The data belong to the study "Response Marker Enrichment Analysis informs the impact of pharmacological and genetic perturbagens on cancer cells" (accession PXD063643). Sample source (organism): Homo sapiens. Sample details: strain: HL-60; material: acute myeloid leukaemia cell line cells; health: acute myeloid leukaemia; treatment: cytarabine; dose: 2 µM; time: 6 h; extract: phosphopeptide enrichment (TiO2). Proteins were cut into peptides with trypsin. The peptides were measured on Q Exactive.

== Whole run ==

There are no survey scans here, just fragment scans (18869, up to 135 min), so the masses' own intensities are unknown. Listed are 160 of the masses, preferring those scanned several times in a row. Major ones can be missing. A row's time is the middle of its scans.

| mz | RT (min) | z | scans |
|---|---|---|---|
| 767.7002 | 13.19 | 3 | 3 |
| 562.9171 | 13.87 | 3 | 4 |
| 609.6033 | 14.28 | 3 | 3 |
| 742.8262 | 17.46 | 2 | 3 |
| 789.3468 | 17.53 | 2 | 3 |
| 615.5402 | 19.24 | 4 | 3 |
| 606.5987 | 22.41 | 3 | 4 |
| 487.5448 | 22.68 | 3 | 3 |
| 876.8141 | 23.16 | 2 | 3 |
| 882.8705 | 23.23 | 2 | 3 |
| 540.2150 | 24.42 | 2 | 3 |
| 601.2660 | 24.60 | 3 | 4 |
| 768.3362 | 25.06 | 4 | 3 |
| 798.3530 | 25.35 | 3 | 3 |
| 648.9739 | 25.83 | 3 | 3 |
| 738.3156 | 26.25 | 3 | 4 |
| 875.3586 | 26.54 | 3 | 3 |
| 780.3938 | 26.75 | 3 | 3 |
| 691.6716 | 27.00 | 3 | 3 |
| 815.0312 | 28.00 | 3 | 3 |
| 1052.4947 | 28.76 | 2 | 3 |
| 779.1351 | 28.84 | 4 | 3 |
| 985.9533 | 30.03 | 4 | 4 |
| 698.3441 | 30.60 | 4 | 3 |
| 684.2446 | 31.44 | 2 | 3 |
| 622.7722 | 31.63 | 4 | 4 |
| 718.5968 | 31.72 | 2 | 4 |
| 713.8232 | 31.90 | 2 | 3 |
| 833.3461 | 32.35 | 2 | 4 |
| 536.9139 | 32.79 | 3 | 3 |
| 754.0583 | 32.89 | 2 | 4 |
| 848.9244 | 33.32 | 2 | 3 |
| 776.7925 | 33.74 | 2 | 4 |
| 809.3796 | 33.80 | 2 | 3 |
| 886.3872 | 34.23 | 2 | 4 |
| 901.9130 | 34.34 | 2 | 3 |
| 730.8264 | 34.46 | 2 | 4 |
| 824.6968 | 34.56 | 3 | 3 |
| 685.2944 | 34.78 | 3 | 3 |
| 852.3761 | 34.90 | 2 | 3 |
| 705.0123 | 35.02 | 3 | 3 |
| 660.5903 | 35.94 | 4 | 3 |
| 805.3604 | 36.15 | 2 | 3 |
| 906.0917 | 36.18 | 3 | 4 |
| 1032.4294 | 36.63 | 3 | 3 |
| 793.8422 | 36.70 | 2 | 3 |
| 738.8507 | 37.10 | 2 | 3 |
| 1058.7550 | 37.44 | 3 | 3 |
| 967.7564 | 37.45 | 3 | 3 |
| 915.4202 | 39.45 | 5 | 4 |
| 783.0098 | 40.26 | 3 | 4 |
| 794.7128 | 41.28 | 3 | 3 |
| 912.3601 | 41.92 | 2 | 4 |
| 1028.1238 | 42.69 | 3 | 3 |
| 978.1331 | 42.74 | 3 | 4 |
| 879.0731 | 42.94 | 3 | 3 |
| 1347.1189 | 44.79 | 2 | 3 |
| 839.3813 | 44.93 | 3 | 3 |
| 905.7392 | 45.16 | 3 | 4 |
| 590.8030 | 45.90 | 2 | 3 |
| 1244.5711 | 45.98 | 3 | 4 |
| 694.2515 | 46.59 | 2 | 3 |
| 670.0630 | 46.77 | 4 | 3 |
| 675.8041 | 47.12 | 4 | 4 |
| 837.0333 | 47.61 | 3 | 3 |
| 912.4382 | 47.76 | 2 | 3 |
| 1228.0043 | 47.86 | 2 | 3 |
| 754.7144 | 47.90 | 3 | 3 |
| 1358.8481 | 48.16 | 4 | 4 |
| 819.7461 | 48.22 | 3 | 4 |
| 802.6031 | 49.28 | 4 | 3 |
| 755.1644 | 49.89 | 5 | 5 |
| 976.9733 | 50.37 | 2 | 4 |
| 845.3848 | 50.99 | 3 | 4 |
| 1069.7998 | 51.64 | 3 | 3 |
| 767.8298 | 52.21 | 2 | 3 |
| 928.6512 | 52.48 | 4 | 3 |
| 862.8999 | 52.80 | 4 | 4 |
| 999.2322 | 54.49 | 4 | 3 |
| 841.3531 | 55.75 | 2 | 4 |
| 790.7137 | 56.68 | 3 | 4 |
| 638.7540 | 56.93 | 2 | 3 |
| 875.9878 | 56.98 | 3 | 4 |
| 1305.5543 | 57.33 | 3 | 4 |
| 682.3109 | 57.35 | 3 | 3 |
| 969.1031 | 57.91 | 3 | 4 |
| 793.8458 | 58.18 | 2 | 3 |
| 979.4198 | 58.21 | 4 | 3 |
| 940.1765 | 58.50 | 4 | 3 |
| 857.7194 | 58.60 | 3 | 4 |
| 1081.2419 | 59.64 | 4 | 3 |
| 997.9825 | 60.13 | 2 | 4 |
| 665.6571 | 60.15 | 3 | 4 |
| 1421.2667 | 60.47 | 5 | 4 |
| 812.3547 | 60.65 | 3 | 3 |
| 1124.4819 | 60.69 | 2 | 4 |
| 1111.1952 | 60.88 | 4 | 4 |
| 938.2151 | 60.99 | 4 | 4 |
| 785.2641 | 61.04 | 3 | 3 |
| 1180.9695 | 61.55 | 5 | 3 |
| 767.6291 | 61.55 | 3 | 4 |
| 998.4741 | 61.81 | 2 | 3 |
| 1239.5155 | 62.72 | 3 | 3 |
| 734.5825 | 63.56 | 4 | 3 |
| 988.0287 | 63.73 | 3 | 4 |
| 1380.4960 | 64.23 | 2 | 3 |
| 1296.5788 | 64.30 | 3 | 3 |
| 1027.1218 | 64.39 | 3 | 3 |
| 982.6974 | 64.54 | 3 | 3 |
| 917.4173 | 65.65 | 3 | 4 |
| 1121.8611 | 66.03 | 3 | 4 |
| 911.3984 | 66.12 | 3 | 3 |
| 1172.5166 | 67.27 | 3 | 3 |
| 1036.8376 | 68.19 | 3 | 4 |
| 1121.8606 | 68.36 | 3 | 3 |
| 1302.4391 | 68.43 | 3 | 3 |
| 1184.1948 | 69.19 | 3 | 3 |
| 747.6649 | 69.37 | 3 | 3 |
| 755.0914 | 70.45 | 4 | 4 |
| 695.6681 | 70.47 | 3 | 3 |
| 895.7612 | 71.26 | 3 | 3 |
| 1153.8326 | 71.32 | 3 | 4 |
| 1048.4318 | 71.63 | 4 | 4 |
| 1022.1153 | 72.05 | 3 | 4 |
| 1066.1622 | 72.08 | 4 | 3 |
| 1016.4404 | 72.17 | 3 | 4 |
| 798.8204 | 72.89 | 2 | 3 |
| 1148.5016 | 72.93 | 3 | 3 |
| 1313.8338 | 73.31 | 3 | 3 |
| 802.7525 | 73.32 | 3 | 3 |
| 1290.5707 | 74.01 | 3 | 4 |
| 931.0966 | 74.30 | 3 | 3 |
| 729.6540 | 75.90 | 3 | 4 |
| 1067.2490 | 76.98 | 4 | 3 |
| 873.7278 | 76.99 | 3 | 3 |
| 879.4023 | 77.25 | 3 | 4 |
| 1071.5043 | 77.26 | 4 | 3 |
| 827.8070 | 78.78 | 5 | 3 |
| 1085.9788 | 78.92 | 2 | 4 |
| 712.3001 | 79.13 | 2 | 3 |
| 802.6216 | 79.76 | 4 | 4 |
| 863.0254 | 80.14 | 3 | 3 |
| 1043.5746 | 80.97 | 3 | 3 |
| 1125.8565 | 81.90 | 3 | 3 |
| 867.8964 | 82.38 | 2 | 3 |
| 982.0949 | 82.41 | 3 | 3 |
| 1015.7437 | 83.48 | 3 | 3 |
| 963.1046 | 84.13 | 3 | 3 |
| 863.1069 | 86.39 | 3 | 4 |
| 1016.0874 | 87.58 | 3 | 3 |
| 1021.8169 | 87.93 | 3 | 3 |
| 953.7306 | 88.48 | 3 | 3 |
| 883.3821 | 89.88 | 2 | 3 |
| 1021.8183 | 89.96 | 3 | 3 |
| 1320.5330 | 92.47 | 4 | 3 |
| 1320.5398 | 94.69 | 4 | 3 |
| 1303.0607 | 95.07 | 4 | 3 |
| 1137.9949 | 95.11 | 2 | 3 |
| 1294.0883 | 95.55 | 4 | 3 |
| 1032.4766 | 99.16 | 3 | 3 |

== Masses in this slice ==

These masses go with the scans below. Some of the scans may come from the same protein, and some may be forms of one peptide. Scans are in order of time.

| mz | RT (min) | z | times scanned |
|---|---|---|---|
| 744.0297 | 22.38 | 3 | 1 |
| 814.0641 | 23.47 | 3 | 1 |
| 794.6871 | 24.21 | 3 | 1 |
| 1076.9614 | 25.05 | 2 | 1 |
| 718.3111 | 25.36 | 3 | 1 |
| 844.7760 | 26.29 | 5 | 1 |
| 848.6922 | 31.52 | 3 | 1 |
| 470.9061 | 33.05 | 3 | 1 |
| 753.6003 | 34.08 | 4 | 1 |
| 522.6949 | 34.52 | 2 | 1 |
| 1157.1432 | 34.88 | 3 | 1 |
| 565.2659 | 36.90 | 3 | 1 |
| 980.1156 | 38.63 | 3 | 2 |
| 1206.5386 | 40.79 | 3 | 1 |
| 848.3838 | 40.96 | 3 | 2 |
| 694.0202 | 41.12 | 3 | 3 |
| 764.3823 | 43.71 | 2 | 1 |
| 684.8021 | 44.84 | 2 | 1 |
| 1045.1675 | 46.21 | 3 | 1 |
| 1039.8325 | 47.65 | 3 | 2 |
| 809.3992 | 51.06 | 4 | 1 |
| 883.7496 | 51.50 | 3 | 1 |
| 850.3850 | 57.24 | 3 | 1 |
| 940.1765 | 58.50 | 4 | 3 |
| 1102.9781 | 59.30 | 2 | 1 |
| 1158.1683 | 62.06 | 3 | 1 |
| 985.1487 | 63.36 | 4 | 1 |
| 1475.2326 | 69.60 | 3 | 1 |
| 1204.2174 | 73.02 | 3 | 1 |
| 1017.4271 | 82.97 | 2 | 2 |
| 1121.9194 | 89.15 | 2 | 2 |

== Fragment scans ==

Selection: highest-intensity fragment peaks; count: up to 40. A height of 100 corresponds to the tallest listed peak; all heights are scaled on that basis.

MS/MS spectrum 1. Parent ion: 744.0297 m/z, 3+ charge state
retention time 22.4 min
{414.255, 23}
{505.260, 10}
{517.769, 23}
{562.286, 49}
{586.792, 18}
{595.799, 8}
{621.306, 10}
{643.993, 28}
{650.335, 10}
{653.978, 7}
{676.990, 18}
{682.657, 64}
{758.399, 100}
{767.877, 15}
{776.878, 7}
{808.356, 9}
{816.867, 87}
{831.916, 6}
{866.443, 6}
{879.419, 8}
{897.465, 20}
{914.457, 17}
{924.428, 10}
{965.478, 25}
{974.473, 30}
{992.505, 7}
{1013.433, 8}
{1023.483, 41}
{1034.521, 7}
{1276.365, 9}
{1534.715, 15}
Ion assignments:
505.26	y5
562.29	y6
758.40	y8
816.87	y16++
924.43	y18++
1023.48	y20++
682.66	y20+++
914.46	y10-H3PO4
767.88	y16-H3PO4++
808.36	y16-NH3++
831.92	y17-H3PO4++
974.47	y20-H3PO4++
Top candidate: ALPTSKPEGSLHSS(ph)PVGPSSSK (confidence 75%) or ALPTSKPEGSLHS(ph)SPVGPSSSK (confidence 15%)
Too few site-determining ions to place the modification firmly.
Protein: Zinc finger CCCH domain-containing protein 4 (ZC3H4, Q9UPT8)

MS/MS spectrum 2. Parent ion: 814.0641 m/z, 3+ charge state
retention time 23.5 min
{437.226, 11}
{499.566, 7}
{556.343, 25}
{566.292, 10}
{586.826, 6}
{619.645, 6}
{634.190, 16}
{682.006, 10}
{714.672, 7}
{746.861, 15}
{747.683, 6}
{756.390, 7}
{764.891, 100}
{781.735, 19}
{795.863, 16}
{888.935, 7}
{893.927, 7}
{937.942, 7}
Ion assignments:
556.34	y5
795.86	y14++
937.94	y17++
566.29	b5
586.83	b11++
746.86	y14-H3PO4++
893.93	b17-H3PO4++
Top candidate: SLVHEVGKPPQDVTDDS(ph)PPSKK (confidence 55%)
Protein: Msx2-interacting protein (SPEN, Q96T58), if the peptide is right

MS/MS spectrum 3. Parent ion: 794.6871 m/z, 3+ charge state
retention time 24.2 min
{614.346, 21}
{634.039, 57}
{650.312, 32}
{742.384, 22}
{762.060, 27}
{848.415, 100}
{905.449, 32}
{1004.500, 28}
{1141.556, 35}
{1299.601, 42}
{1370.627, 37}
Ion assignments:
848.42	y7
1004.50	y8
1299.60	y10
650.31	y10++
Top candidate: FLYYEM(ox)GYKS(ph)RSEQLTDR (confidence 25%) or FLYYEM(ox)GYKSRS(ph)EQLTDR (confidence 10%) or FLYY(ph)EM(ox)GYKSRSEQLTDR (confidence 5%) or FLYYEM(ox)GYKSRSEQLT(ph)DR (confidence 5%)
Too few site-determining ions to place the modification firmly.
Protein: Glycerol-3-phosphate dehydrogenase, mitochondrial (GPD2, P43304), if the peptide is right

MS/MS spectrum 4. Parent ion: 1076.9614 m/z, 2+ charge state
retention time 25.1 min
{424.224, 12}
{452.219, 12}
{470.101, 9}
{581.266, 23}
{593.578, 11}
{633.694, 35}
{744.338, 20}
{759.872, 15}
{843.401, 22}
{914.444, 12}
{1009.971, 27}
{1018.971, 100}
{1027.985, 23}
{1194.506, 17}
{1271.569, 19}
Ion assignments:
452.22	b5
581.27	b6
744.34	b7
843.40	b8
914.44	b9
1271.57	b12
759.87	b14-H2O++
1027.99	precursor-H3PO4++
Top candidate: SAVGHEYVAEVEKHSS(ph)QTD (confidence 35%) or SAVGHEYVAEVEKHS(ph)SQTD (confidence 35%) or SAVGHEYVAEVEKHSSQT(ph)D (confidence 20%)
Too few site-determining ions to place the modification firmly.
Protein: Hematopoietic lineage cell-specific protein (HCLS1, P14317)

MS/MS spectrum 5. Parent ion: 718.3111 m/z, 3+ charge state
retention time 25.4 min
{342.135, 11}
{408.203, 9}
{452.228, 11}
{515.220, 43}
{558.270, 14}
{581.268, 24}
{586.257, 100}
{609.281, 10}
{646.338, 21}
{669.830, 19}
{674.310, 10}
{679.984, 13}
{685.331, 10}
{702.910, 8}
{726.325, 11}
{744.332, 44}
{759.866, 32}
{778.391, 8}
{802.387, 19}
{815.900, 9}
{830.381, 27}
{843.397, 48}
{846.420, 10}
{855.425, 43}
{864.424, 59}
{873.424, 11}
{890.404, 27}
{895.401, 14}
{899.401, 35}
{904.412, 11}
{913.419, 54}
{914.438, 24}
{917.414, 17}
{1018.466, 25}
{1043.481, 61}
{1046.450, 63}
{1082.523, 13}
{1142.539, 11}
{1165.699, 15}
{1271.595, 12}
Ion assignments:
452.23	b5
581.27	b6
744.33	b7
843.40	b8
914.44	b9
1043.48	b10
1142.54	b11
1271.60	b12
899.40	y16-H3PO4++
726.33	b7-H2O
759.87	b14-H2O++
Top candidate: SAVGHEYVAEVEKHS(ph)SQTD (confidence 45%) or SAVGHEYVAEVEKHSS(ph)QTD (confidence 35%) or SAVGHEYVAEVEKHSSQT(ph)D (confidence 15%)
Too few site-determining ions to place the modification firmly.
Protein: Hematopoietic lineage cell-specific protein (HCLS1, P14317)

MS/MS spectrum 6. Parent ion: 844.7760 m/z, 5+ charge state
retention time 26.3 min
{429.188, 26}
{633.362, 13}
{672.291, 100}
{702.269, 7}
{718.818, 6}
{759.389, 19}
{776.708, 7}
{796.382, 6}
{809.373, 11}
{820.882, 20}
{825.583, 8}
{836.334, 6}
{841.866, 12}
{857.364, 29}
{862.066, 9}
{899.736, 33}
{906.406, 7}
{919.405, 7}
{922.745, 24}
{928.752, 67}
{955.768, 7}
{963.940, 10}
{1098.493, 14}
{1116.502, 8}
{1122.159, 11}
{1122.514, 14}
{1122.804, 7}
Ion assignments:
857.36	y7
429.19	y7++
718.82	y13++
702.27	b6
672.29	b11++
899.74	b24+++
928.75	b25+++
759.39	y7-H3PO4
Top candidate: DREDADIQREDPQARPLEGSSSEDSPPEGQAPPSHS(ph)PR (confidence 50%) or DREDADIQREDPQARPLEGSSSEDSPPEGQAPPS(ph)HSPR (confidence 10%)
Too few site-determining ions to place the modification firmly.
Protein: General transcription factor 3C polypeptide 1 (GTF3C1, Q12789), if the peptide is right

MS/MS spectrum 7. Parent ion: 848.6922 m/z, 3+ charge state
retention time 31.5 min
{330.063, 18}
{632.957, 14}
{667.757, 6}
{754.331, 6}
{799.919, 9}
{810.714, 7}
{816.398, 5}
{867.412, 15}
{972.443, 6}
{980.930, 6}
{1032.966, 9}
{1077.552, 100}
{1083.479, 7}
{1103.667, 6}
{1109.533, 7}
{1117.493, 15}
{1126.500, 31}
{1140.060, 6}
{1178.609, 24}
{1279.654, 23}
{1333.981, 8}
Ion assignments:
754.33	y6
867.41	y7
1077.55	y9
1178.61	y10
1279.65	y11
1126.50	y20-H3PO4++
Top candidate: GHSTGYES(ph)DNHTTPILC(cam)GAQYR (confidence 35%) or GHS(ph)TGYESDNHTTPILC(cam)GAQYR (confidence 30%) or GHST(ph)GYESDNHTTPILC(cam)GAQYR (confidence 20%)
Too few site-determining ions to place the modification firmly.
Protein: Isoform 2 of Wilms tumor protein (WT1, P19544-2)

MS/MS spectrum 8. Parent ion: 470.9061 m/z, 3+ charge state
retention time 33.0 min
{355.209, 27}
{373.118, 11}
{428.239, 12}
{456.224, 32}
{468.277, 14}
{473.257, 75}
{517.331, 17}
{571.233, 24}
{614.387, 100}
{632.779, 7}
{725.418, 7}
Ion assignments:
517.33	y5
614.39	y6
571.23	b4
725.42	y7-H2O
473.26	b4-H3PO4
Top candidate: KFS(ph)QPEPSAVLK (confidence 90%)
Protein: PML-RARA-regulated adapter molecule 1 (PRAM1, Q96QH2)

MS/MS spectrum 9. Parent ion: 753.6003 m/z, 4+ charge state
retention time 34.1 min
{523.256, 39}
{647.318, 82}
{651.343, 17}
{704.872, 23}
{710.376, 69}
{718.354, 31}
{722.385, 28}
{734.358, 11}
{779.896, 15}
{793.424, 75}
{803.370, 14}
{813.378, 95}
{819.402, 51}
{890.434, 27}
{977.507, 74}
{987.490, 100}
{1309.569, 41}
Ion assignments:
647.32	y5
718.35	y6
819.40	y7
890.43	y8
987.49	y9
722.39	b8
793.42	b9
977.51	b11
523.26	int(PGPAEA)
Top candidate: AAKPGPAEAPSPTAS(ph)PSGDASPPATAPYDPR (confidence 40%) or AAKPGPAEAPSPTASPSGDAS(ph)PPATAPYDPR (confidence 35%) or AAKPGPAEAPSPTASPS(ph)GDASPPATAPYDPR (confidence 5%) or AAKPGPAEAPSPT(ph)ASPSGDASPPATAPYDPR (confidence 5%)
Too few site-determining ions to place the modification firmly.
Protein: Zinc finger CCCH domain-containing protein 4 (ZC3H4, Q9UPT8)

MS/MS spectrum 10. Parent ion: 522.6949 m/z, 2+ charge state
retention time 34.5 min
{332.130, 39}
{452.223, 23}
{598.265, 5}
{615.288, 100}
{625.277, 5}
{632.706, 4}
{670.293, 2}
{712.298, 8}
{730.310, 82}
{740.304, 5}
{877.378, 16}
Ion assignments:
452.22	y3
615.29	y4
730.31	y5
877.38	y6
598.27	y4-NH3
712.30	y5-H2O
332.13	b3-H3PO4
Top candidate: S(ph)FDYNYR (confidence 95%)
Protein: Serine/arginine-rich splicing factor 10 (SRSF10, O75494)

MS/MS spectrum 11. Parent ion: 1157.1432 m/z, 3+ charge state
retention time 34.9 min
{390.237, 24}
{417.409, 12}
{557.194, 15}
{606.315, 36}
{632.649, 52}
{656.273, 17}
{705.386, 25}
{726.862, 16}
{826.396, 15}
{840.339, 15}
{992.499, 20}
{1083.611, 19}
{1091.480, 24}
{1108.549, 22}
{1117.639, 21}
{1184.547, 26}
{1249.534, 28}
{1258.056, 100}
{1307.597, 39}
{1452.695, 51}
Ion assignments:
606.32	y5
705.39	y6
992.50	y9
1452.70	y14
726.86	y14++
Top candidate: T(ph)TSEDNEVFGEADANQNN(deam)GTSSQDTAVTDSKR (confidence 40%)
Protein: Myelin basic protein (MBP, P02686), if the peptide is right

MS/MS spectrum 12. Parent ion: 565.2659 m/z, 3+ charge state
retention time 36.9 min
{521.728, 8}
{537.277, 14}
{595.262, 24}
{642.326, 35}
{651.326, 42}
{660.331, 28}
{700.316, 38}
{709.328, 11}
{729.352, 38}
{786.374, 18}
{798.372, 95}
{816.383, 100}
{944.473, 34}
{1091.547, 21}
Ion assignments:
660.33	y5
521.73	y8++
595.26	y9++
709.33	y11++
642.33	y5-H2O
729.35	y6-H3PO4
816.38	y7-H3PO4
944.47	y8-H3PO4
1091.55	y9-H3PO4
700.32	y11-H2O++
Top candidate: YIEVFKSS(ph)QEEVR (confidence 80%) or YIEVFKS(ph)SQEEVR (confidence 15%)
Too few site-determining ions to place the modification firmly.
Protein: Heterogeneous nuclear ribonucleoprotein F (HNRNPF, P52597)

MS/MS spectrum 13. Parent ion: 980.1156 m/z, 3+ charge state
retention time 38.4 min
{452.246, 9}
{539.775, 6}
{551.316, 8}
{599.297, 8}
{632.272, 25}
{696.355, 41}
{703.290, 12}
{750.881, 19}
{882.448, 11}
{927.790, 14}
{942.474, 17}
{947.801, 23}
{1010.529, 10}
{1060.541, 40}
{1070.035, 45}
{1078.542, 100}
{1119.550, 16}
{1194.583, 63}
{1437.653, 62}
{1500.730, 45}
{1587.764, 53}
Ion assignments:
696.36	y5
1078.54	y9
539.78	y9++
703.29	b7
1060.54	y9-H2O
1500.73	y13-H3PO4
1587.76	y14-H3PO4
551.32	int(PASPVV)
Top candidate: TSADAQEPASPVVSPQQS(ph)PPTSPHTWR (confidence 60%)
Protein: RalBP1-associated Eps domain-containing protein 1 (REPS1, Q96D71), if the peptide is right

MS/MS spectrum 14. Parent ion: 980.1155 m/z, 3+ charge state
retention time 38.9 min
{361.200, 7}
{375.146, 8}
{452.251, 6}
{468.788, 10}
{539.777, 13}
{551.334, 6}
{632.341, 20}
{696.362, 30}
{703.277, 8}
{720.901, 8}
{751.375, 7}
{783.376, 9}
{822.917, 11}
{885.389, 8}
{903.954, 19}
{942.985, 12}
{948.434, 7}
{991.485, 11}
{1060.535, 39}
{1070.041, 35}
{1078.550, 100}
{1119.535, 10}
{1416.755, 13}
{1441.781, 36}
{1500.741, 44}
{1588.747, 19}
Ion assignments:
361.20	y2
696.36	y5
1078.55	y9
539.78	y9++
375.15	b4
1060.54	y9-H2O
1500.74	y13-H3PO4
452.25	int(PASPV)
Top candidate: TSADAQEPASPVVSPQQS(ph)PPTSPHTWR (confidence 80%)
Protein: RalBP1-associated Eps domain-containing protein 1 (REPS1, Q96D71), if the peptide is right

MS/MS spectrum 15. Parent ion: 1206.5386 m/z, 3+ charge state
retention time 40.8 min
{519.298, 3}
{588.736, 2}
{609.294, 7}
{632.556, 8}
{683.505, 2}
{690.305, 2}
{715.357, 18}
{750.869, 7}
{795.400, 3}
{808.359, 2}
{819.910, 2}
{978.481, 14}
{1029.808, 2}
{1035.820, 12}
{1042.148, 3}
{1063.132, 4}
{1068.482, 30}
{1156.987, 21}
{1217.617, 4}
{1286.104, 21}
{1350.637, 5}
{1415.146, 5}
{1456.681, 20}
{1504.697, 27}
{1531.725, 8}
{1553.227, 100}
Ion assignments:
519.30	y4
1217.62	y11
715.36	y13++
750.87	y14++
978.48	y18++
1286.10	y24++
1350.64	y25++
1504.70	y28-H3PO4++
1553.23	y29-H3PO4++
Top candidate: AAEAAPPT(ph)QEAQGETEPTEQAPDALEQAADTSRR isolated at M+1 (confidence 85%)
Protein: Cell cycle and apoptosis regulator protein 2 (CCAR2, Q8N163)

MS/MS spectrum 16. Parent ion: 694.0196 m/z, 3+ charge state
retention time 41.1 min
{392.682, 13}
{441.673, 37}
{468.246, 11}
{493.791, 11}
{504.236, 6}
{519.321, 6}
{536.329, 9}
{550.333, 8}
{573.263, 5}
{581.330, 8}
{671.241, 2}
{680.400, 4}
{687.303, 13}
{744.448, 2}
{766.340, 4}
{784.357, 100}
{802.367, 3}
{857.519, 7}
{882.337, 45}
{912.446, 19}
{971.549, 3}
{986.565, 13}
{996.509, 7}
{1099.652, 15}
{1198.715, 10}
Ion assignments:
504.24	y4
671.24	y5
882.34	y7
441.67	y7++
519.32	b4
744.45	b6
857.52	b7
986.57	b8
493.79	b8++
1099.65	b9
550.33	b9++
1198.72	b10
573.26	y5-H3PO4
687.30	y6-H3PO4
784.36	y7-H3PO4
392.68	y7-H3PO4++
996.51	y9-H3PO4
468.25	int(PQLE)
581.33	int(PQLEI)
680.40	int(PQLEIV)
Top candidate: KYKVPQLEIVPNS(ph)AEER (confidence 99%)
Protein: Alpha-S1-casein (CSN1S1, P02662, Bos taurus), a common contaminant

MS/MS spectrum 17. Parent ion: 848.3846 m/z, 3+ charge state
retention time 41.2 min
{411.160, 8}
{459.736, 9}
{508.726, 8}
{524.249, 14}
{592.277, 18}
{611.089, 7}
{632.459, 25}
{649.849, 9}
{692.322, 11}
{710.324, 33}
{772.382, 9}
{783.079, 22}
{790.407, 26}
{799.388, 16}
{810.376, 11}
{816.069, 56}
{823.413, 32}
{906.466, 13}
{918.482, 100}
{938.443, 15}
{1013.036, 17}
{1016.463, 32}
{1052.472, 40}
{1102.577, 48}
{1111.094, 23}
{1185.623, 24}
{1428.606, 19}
Ion assignments:
1016.46	y8
508.73	y8++
411.16	b4
524.25	b5
710.32	b6
823.41	b7
938.44	b8
1052.47	b9
1428.61	b13
918.48	y8-H3PO4
459.74	y8-H3PO4++
692.32	b6-H2O
Top candidate: HGTDLWIDNMSSAVPNHS(ph)PEKK (confidence 90%)
Protein: ADP-ribosylation factor GTPase-activating protein 2 (ARFGAP2, Q8N6H7)

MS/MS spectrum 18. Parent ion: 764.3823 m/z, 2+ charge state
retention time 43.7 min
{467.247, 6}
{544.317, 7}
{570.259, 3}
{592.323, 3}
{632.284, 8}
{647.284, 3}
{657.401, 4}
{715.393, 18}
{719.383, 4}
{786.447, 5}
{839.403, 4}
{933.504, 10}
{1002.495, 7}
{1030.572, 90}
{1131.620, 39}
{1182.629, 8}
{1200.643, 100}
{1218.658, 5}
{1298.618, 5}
Ion assignments:
544.32	y4
657.40	y5
786.45	y6
933.50	y7
1030.57	y8
1131.62	y9
1298.62	y10
1200.64	y10-H3PO4
715.39	precursor-H3PO4++
Top candidate: TKS(ph)TPFELIQQR (confidence 55%) or TKST(ph)PFELIQQR (confidence 35%) or T(ph)KSTPFELIQQR (confidence 10%)
Too few site-determining ions to place the modification firmly.
Protein: Tyrosine-protein phosphatase non-receptor type 22 (PTPN22, Q9Y2R2)

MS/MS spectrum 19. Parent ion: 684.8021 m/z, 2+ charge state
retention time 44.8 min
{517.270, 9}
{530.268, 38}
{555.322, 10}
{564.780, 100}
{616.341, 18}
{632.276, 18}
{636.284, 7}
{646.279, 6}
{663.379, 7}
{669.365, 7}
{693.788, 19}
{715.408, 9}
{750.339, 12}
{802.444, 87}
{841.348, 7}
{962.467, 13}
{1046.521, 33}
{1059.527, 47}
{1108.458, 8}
Ion assignments:
517.27	y4
616.34	y5
715.41	y6
802.44	y7
962.47	y8
1059.53	y9
530.27	y9++
564.78	y10-H3PO4++
Top candidate: AAS(ph)PC(cam)SVVNDLR (confidence 99%)
Protein: Thimet oligopeptidase (THOP1, P52888)

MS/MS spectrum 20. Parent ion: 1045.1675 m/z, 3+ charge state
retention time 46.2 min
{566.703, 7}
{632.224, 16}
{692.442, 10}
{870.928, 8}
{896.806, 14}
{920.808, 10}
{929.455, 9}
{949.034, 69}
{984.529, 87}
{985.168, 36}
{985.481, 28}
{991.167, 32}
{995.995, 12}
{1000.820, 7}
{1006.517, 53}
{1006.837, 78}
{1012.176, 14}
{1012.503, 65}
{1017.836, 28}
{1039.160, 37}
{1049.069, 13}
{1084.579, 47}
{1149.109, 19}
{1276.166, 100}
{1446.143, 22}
Ion assignments:
692.44	y6
949.03	y19++
1049.07	y21++
1084.58	y22++
1149.11	y23++
929.46	y27+++
1276.17	y26-H3PO4++
1012.50	precursor-H3PO4+++
1039.16	precursor-H2O+++
Top candidate: EM(ox)AHGS(ph)QEAEAPGAVAGAAEVPREPPILPR (confidence 60%)
Protein: NudC domain-containing protein 3 (NUDCD3, Q8IVD9), if the peptide is right

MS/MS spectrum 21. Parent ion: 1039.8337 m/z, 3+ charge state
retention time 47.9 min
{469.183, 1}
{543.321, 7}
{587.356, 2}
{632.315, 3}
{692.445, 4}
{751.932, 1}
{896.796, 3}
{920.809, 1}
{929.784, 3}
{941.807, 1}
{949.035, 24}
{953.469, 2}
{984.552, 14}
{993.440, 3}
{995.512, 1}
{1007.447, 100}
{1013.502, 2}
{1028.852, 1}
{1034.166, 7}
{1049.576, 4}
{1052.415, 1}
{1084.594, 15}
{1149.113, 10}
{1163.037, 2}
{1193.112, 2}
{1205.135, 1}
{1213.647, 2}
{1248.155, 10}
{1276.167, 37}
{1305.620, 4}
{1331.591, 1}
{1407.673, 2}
Ion assignments:
692.45	y6
587.36	y10++
949.04	y19++
984.55	y20++
1084.59	y22++
1149.11	y23++
469.18	b4
1276.17	y26-H3PO4++
1052.42	b10-H3PO4
1034.17	precursor-NH3+++
Top candidate: EMAHGS(ph)QEAEAPGAVAGAAEVPREPPILPR (confidence 60%)
Protein: NudC domain-containing protein 3 (NUDCD3, Q8IVD9), if the peptide is right

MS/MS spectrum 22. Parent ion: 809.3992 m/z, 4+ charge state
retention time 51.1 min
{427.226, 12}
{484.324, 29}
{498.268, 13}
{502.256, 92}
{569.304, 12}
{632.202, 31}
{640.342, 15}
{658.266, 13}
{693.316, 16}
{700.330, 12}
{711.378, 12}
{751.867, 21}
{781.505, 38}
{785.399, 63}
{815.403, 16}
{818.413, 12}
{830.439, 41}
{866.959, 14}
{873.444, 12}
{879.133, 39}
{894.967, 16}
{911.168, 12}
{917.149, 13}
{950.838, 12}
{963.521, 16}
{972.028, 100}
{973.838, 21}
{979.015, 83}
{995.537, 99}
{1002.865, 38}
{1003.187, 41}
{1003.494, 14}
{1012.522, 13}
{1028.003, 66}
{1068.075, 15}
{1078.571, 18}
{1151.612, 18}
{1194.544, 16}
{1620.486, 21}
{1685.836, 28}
Ion assignments:
785.40	y7
995.54	y9
498.27	y9++
866.96	y16++
972.03	y18++
879.13	y25+++
963.52	y18-NH3++
1194.54	b12-H3PO4
Top candidate: MSS(ph)TIFSTGGKDPLSANHSLKPLPSVPEEK (confidence 15%) or MS(ph)STIFSTGGKDPLSANHSLKPLPSVPEEK (confidence 15%) or MSST(ph)IFSTGGKDPLSANHSLKPLPSVPEEK (confidence 10%) or MSSTIFS(ph)TGGKDPLSANHSLKPLPSVPEEK (confidence 10%)
Too few site-determining ions to place the modification firmly.
Protein: Serine/threonine-protein kinase PAK 2 (PAK2, Q13177), if the peptide is right

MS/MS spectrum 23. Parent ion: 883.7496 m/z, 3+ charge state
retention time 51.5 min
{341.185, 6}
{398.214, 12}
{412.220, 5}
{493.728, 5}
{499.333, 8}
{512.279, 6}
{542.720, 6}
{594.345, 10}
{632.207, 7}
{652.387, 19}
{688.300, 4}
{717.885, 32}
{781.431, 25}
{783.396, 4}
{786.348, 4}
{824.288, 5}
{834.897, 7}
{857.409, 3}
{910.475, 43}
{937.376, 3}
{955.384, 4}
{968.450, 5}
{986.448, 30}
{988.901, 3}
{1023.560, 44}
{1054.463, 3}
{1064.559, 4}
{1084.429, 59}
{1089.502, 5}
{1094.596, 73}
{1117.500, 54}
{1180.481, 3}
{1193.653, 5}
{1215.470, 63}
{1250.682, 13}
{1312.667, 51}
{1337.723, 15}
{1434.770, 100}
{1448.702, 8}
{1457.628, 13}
Ion assignments:
652.39	y6
781.43	y7
910.48	y8
1023.56	y9
512.28	y9++
1094.60	y10
1193.65	y11
1250.68	y12
1337.72	y13
1434.77	y14
717.89	y14++
783.40	y15++
955.38	b8
1084.43	b9
542.72	b9++
1215.47	b10
824.29	b7-H2O
857.41	b8-H3PO4
937.38	b8-H2O
986.45	b9-H3PO4
493.73	b9-H3PO4++
1117.50	b10-H3PO4
1054.46	b20-H2O++
412.22	int(PSGVA)
Top candidate: RQES(ph)SSSLEMPSGVALEEGAHVLR (confidence 35%) or RQESS(ph)SSLEMPSGVALEEGAHVLR (confidence 30%) or RQESSS(ph)SLEMPSGVALEEGAHVLR (confidence 20%) or RQESSSS(ph)LEMPSGVALEEGAHVLR (confidence 5%)
Too few site-determining ions to place the modification firmly.
Protein: Trafficking protein particle complex subunit 10 (TRAPPC10, P48553)

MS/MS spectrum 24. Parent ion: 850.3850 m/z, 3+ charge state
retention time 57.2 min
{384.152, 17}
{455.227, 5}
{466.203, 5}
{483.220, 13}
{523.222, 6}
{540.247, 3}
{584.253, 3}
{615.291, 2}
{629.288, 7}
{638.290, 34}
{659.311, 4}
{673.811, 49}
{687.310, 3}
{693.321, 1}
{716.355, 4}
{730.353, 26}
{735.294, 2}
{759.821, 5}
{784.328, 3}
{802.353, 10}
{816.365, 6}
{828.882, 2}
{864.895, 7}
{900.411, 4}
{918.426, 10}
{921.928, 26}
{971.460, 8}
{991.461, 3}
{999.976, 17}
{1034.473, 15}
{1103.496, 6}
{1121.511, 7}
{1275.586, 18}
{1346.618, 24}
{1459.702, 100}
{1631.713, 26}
Ion assignments: none
Top candidate: no reliable match

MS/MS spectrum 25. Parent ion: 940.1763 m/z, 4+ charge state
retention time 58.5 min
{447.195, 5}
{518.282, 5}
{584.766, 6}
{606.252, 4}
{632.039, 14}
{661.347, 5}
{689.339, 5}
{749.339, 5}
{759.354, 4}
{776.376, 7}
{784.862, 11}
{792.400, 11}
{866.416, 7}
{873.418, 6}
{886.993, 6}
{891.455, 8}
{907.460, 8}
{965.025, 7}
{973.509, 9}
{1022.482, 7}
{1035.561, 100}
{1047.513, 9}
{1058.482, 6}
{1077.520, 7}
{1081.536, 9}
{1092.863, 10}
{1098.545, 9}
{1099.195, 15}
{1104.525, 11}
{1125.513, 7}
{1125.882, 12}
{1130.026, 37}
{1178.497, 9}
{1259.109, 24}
Ion assignments:
1035.56	y9
518.28	y9++
784.86	y13++
1022.48	y17++
1130.03	y19++
973.51	y17-H3PO4++
1077.52	y18-H2O++
1259.11	y22-H3PO4++
Top candidate: EAPS(ph)PLMIHSPQMSQFQSLTHQS(ph)PPQQNVQPK (confidence 30%) or EAPSPLMIHS(ph)PQMSQFQSLTHQS(ph)PPQQNVQPK (confidence 20%)
Too few site-determining ions to place the modification firmly.
Protein: Bromodomain-containing protein 4 (BRD4, O60885), if the peptide is right

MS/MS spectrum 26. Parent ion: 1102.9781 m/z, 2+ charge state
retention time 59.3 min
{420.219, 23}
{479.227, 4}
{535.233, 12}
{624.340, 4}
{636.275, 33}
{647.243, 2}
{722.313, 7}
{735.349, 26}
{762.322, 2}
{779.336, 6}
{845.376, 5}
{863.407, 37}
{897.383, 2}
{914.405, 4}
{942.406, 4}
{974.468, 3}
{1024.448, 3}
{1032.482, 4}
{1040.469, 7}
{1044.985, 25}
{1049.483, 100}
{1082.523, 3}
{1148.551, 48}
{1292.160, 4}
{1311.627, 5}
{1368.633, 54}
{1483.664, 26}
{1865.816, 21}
Ion assignments:
535.23	y4
636.28	y5
735.35	y6
863.41	y7
1049.48	y8
1148.55	y9
1311.63	y10
1368.63	y11
1483.66	y12
1865.82	y16-H3PO4
Top candidate: QIANS(ph)QDGYVWQVTDMNR (confidence 99%)
Protein: RNA-binding protein RO60 (RO60, P10155)

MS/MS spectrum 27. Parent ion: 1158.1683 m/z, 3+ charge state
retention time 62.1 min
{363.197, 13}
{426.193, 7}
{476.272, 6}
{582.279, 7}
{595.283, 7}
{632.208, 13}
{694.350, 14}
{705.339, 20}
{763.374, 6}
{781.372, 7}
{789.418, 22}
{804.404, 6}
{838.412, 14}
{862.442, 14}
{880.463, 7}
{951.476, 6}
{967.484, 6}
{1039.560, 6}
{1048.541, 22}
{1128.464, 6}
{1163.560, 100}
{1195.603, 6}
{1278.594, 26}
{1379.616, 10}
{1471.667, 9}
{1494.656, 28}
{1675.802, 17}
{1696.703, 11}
Ion assignments:
476.27	y4
705.34	y6
804.40	y7
951.48	y8
1163.56	y10
582.28	y10++
1278.59	y11
1379.62	y12
1494.66	y13
595.28	b6
694.35	b7
781.37	b8
880.46	b9
967.48	b10
1195.60	b12
763.37	b8-H2O
862.44	b9-H2O
1048.54	b11-H2O
Top candidate: SVVGHDVSVSVET(ph)QGDDWDTDPDFVNDISEK isolated at M+1 (confidence 75%) or SVVGHDVSVS(ph)VETQGDDWDTDPDFVNDISEK isolated at M+1 (confidence 10%)
Too few site-determining ions to place the modification firmly.
Protein: Hematopoietic lineage cell-specific protein (HCLS1, P14317)

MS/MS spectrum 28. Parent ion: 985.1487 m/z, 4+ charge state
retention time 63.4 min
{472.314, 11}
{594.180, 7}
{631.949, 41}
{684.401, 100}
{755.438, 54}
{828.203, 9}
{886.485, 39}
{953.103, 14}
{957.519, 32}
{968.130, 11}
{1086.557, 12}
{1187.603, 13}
Ion assignments:
684.40	y6
755.44	y7
886.49	y8
957.52	y9
1086.56	y10
1187.60	y11
Top candidate: IDEPST(ph)PYHSM(ox)MGDDEDAC(cam)SDTEATEAMAPDILAR (confidence 20%) or IDEPS(ph)TPYHSM(ox)MGDDEDAC(cam)SDTEATEAMAPDILAR (confidence 10%) or IDEPS(ph)TPYHSMM(ox)GDDEDAC(cam)SDTEATEAMAPDILAR (confidence 10%) or IDEPSTPYHS(ph)M(ox)MGDDEDAC(cam)SDTEATEAMAPDILAR (confidence 5%)
Too few site-determining ions to place the modification firmly.
Protein: Protein phosphatase inhibitor 2 (PPP1R2, P41236), if the peptide is right

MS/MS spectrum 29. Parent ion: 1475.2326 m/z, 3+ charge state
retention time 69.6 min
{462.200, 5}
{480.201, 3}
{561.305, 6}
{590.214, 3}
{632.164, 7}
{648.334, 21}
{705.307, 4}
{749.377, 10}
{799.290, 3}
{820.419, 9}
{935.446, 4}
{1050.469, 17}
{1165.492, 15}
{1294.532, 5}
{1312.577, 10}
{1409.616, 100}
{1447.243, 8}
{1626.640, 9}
Ion assignments:
561.31	y5
648.33	y6
749.38	y7
820.42	y8
935.45	y9
1050.47	y10
1165.49	y11
1312.58	y12
1409.62	y13
705.31	y13++
480.20	b4
1626.64	b14
1294.53	y12-H2O
462.20	b4-H2O
590.21	int(PFDDD)
Top candidate: TQSYPTDWSDDESNNPFS(ph)STDAN(deam)GDSNPFDDDATSGTEVR isolated at M+1 (confidence 35%) or TQSYPTDWSDDESNN(deam)PFS(ph)STDANGDSNPFDDDATSGTEVR isolated at M+1 (confidence 5%) or TQSYPTDWSDDESNNPFS(ph)STDANGDSNPFDDDATSGTEVR isolated at M+2 (confidence 5%) or TQSYPTDWSDDESNNPFSS(ph)TDANGDSNPFDDDATSGTEVR isolated at M+2 (confidence 5%)
Protein: Protein kinase C and casein kinase substrate in neurons protein 2 (PACSIN2, Q9UNF0), if the peptide is right

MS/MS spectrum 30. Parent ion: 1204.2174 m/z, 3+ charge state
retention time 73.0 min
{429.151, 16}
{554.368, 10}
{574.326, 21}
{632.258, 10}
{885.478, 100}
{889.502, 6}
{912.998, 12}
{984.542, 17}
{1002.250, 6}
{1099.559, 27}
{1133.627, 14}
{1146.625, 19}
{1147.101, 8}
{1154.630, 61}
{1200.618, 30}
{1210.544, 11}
Ion assignments:
574.33	y6
885.48	y9
984.54	y10
1099.56	y11
1200.62	y12
Top candidate: (ac)-MDSAGQDINLNS(ph)PNKGLLSDSMTDVPVDTGVAAR (confidence 30%) or (ac)-MDSAGQDINLNSPNKGLLS(ph)DSMTDVPVDTGVAAR (confidence 15%) or (ac)-MDSAGQDINLNSPNKGLLSDS(ph)MTDVPVDTGVAAR (confidence 10%)
Too few site-determining ions to place the modification firmly.
Protein: Tumor protein D54 (TPD52L2, O43399), if the peptide is right

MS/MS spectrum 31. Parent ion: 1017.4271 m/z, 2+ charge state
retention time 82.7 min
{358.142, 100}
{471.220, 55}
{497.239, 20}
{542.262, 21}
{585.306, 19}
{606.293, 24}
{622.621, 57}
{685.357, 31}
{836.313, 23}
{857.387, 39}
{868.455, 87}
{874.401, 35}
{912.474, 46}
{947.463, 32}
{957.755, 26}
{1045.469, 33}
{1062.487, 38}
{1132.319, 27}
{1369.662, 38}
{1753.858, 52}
Ion assignments:
358.14	b3
471.22	b4
542.26	b5
874.40	b8
836.31	y7-H3PO4
1062.49	y9-H3PO4
857.39	b8-NH3
Top candidate: NENLAANFLLS(ph)QNFDDE (confidence 90%)
Protein: UV excision repair protein RAD23 homolog A (RAD23A, P54725)

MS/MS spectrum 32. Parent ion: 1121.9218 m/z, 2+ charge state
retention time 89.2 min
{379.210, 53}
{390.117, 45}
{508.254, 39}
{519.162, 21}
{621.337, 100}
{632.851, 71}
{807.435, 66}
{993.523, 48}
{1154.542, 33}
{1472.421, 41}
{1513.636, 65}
Ion assignments:
379.21	y3
508.25	y4
621.34	y5
807.44	y7
993.52	y8
Top candidate: (ac)-S(ph)DYENDDEC(cam)WSVLEGFR (confidence 50%) or (ac)-SDY(ph)ENDDEC(cam)WSVLEGFR (confidence 40%)
Too few site-determining ions to place the modification firmly.
Protein: Caspase recruitment domain-containing protein 9 (CARD9, Q9H257)

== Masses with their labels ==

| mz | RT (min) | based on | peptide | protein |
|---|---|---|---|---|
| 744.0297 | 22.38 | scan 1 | ALPTSKPEGSLHSS(ph)PVGPSSSK (site uncertain) | ZC3H4 |
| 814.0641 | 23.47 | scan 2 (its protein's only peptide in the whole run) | SLVHEVGKPPQDVTDDS(ph)PPSKK (uncertain) | SPEN, if the peptide is right (rests on one peptide) |
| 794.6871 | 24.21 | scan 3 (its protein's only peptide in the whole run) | FLYYEM(ox)GYKS(ph)RSEQLTDR (only a guess) | GPD2, if the peptide is right (rests on one peptide) |
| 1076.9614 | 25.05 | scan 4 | SAVGHEYVAEVEKHSS(ph)QTD (site uncertain) | HCLS1 |
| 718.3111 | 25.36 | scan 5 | SAVGHEYVAEVEKHS(ph)SQTD (site uncertain) | HCLS1 |
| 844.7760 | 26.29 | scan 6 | DREDADIQREDPQARPLEGSSSEDSPPEGQAPPSHS(ph)PR (only a guess) | GTF3C1, if the peptide is right |
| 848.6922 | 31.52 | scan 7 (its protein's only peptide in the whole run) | GHSTGYES(ph)DNHTTPILC(cam)GAQYR (site uncertain) | WT1 (rests on one peptide) |
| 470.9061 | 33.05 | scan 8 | KFS(ph)QPEPSAVLK | PRAM1 |
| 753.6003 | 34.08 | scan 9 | AAKPGPAEAPSPTAS(ph)PSGDASPPATAPYDPR (site uncertain) | ZC3H4 |
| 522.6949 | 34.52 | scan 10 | S(ph)FDYNYR | SRSF10 |
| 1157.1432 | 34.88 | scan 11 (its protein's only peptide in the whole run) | T(ph)TSEDNEVFGEADANQNN(deam)GTSSQDTAVTDSKR (only a guess) | MBP, if the peptide is right (rests on one peptide) |
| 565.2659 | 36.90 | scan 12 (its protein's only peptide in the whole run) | YIEVFKSS(ph)QEEVR (site uncertain) | HNRNPF (rests on one peptide) |
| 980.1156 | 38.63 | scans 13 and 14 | TSADAQEPASPVVSPQQS(ph)PPTSPHTWR (uncertain) | REPS1, if the peptide is right |
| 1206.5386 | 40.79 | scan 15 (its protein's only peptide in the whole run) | AAEAAPPT(ph)QEAQGETEPTEQAPDALEQAADTSRR isolated at M+1 | CCAR2 (rests on one peptide) |
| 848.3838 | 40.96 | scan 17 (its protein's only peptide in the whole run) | HGTDLWIDNMSSAVPNHS(ph)PEKK | ARFGAP2 (rests on one peptide) |
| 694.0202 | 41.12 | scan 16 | KYKVPQLEIVPNS(ph)AEER | CSN1S1 of Bos taurus, a contaminant |
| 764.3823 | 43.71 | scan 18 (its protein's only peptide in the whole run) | TKS(ph)TPFELIQQR (site uncertain) | PTPN22 (rests on one peptide) |
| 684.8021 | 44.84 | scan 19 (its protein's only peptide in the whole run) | AAS(ph)PC(cam)SVVNDLR | THOP1 (rests on one peptide) |
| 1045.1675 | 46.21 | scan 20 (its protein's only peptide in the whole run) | EM(ox)AHGS(ph)QEAEAPGAVAGAAEVPREPPILPR (uncertain) | NUDCD3, if the peptide is right (rests on one peptide) |
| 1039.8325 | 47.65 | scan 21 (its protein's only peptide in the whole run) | EMAHGS(ph)QEAEAPGAVAGAAEVPREPPILPR (uncertain) | NUDCD3, if the peptide is right (rests on one peptide) |
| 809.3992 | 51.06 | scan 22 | MSS(ph)TIFSTGGKDPLSANHSLKPLPSVPEEK (only a guess) | PAK2, if the peptide is right |
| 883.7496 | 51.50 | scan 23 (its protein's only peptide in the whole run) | RQES(ph)SSSLEMPSGVALEEGAHVLR (site uncertain) | TRAPPC10 (rests on one peptide) |
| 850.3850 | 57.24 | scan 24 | unknown | - |
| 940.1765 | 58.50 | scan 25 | EAPS(ph)PLMIHSPQMSQFQSLTHQS(ph)PPQQNVQPK (only a guess) | BRD4, if the peptide is right |
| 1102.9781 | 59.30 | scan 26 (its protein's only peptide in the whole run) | QIANS(ph)QDGYVWQVTDMNR | RO60 (rests on one peptide) |
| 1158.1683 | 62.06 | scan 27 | SVVGHDVSVSVET(ph)QGDDWDTDPDFVNDISEK isolated at M+1 (site uncertain) | HCLS1 |
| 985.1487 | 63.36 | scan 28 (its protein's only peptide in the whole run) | IDEPST(ph)PYHSM(ox)MGDDEDAC(cam)SDTEATEAMAPDILAR (only a guess) | PPP1R2, if the peptide is right (rests on one peptide) |
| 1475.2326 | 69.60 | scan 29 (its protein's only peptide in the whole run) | TQSYPTDWSDDESNNPFS(ph)STDAN(deam)GDSNPFDDDATSGTEVR isolated at M+1 (only a guess) | PACSIN2, if the peptide is right (rests on one peptide) |
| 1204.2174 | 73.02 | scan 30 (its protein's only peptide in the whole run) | (ac)-MDSAGQDINLNS(ph)PNKGLLSDSMTDVPVDTGVAAR (only a guess) | TPD52L2, if the peptide is right (rests on one peptide) |
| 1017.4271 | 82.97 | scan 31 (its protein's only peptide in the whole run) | NENLAANFLLS(ph)QNFDDE | RAD23A (rests on one peptide) |
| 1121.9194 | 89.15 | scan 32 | (ac)-S(ph)DYENDDEC(cam)WSVLEGFR (site uncertain) | CARD9 |

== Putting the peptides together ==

- Scans 1 and 9: 2 peptides of Zinc finger CCCH domain-containing protein 4 (ZC3H4, Q9UPT8). These scans cover residues 895-916 and 1094-1124 of its 1303 residues.
- Scans 4, 5 and 27: 2 peptides of Hematopoietic lineage cell-specific protein (HCLS1, P14317). These scans cover residues 4-34 and 97-115 of its 486 residues.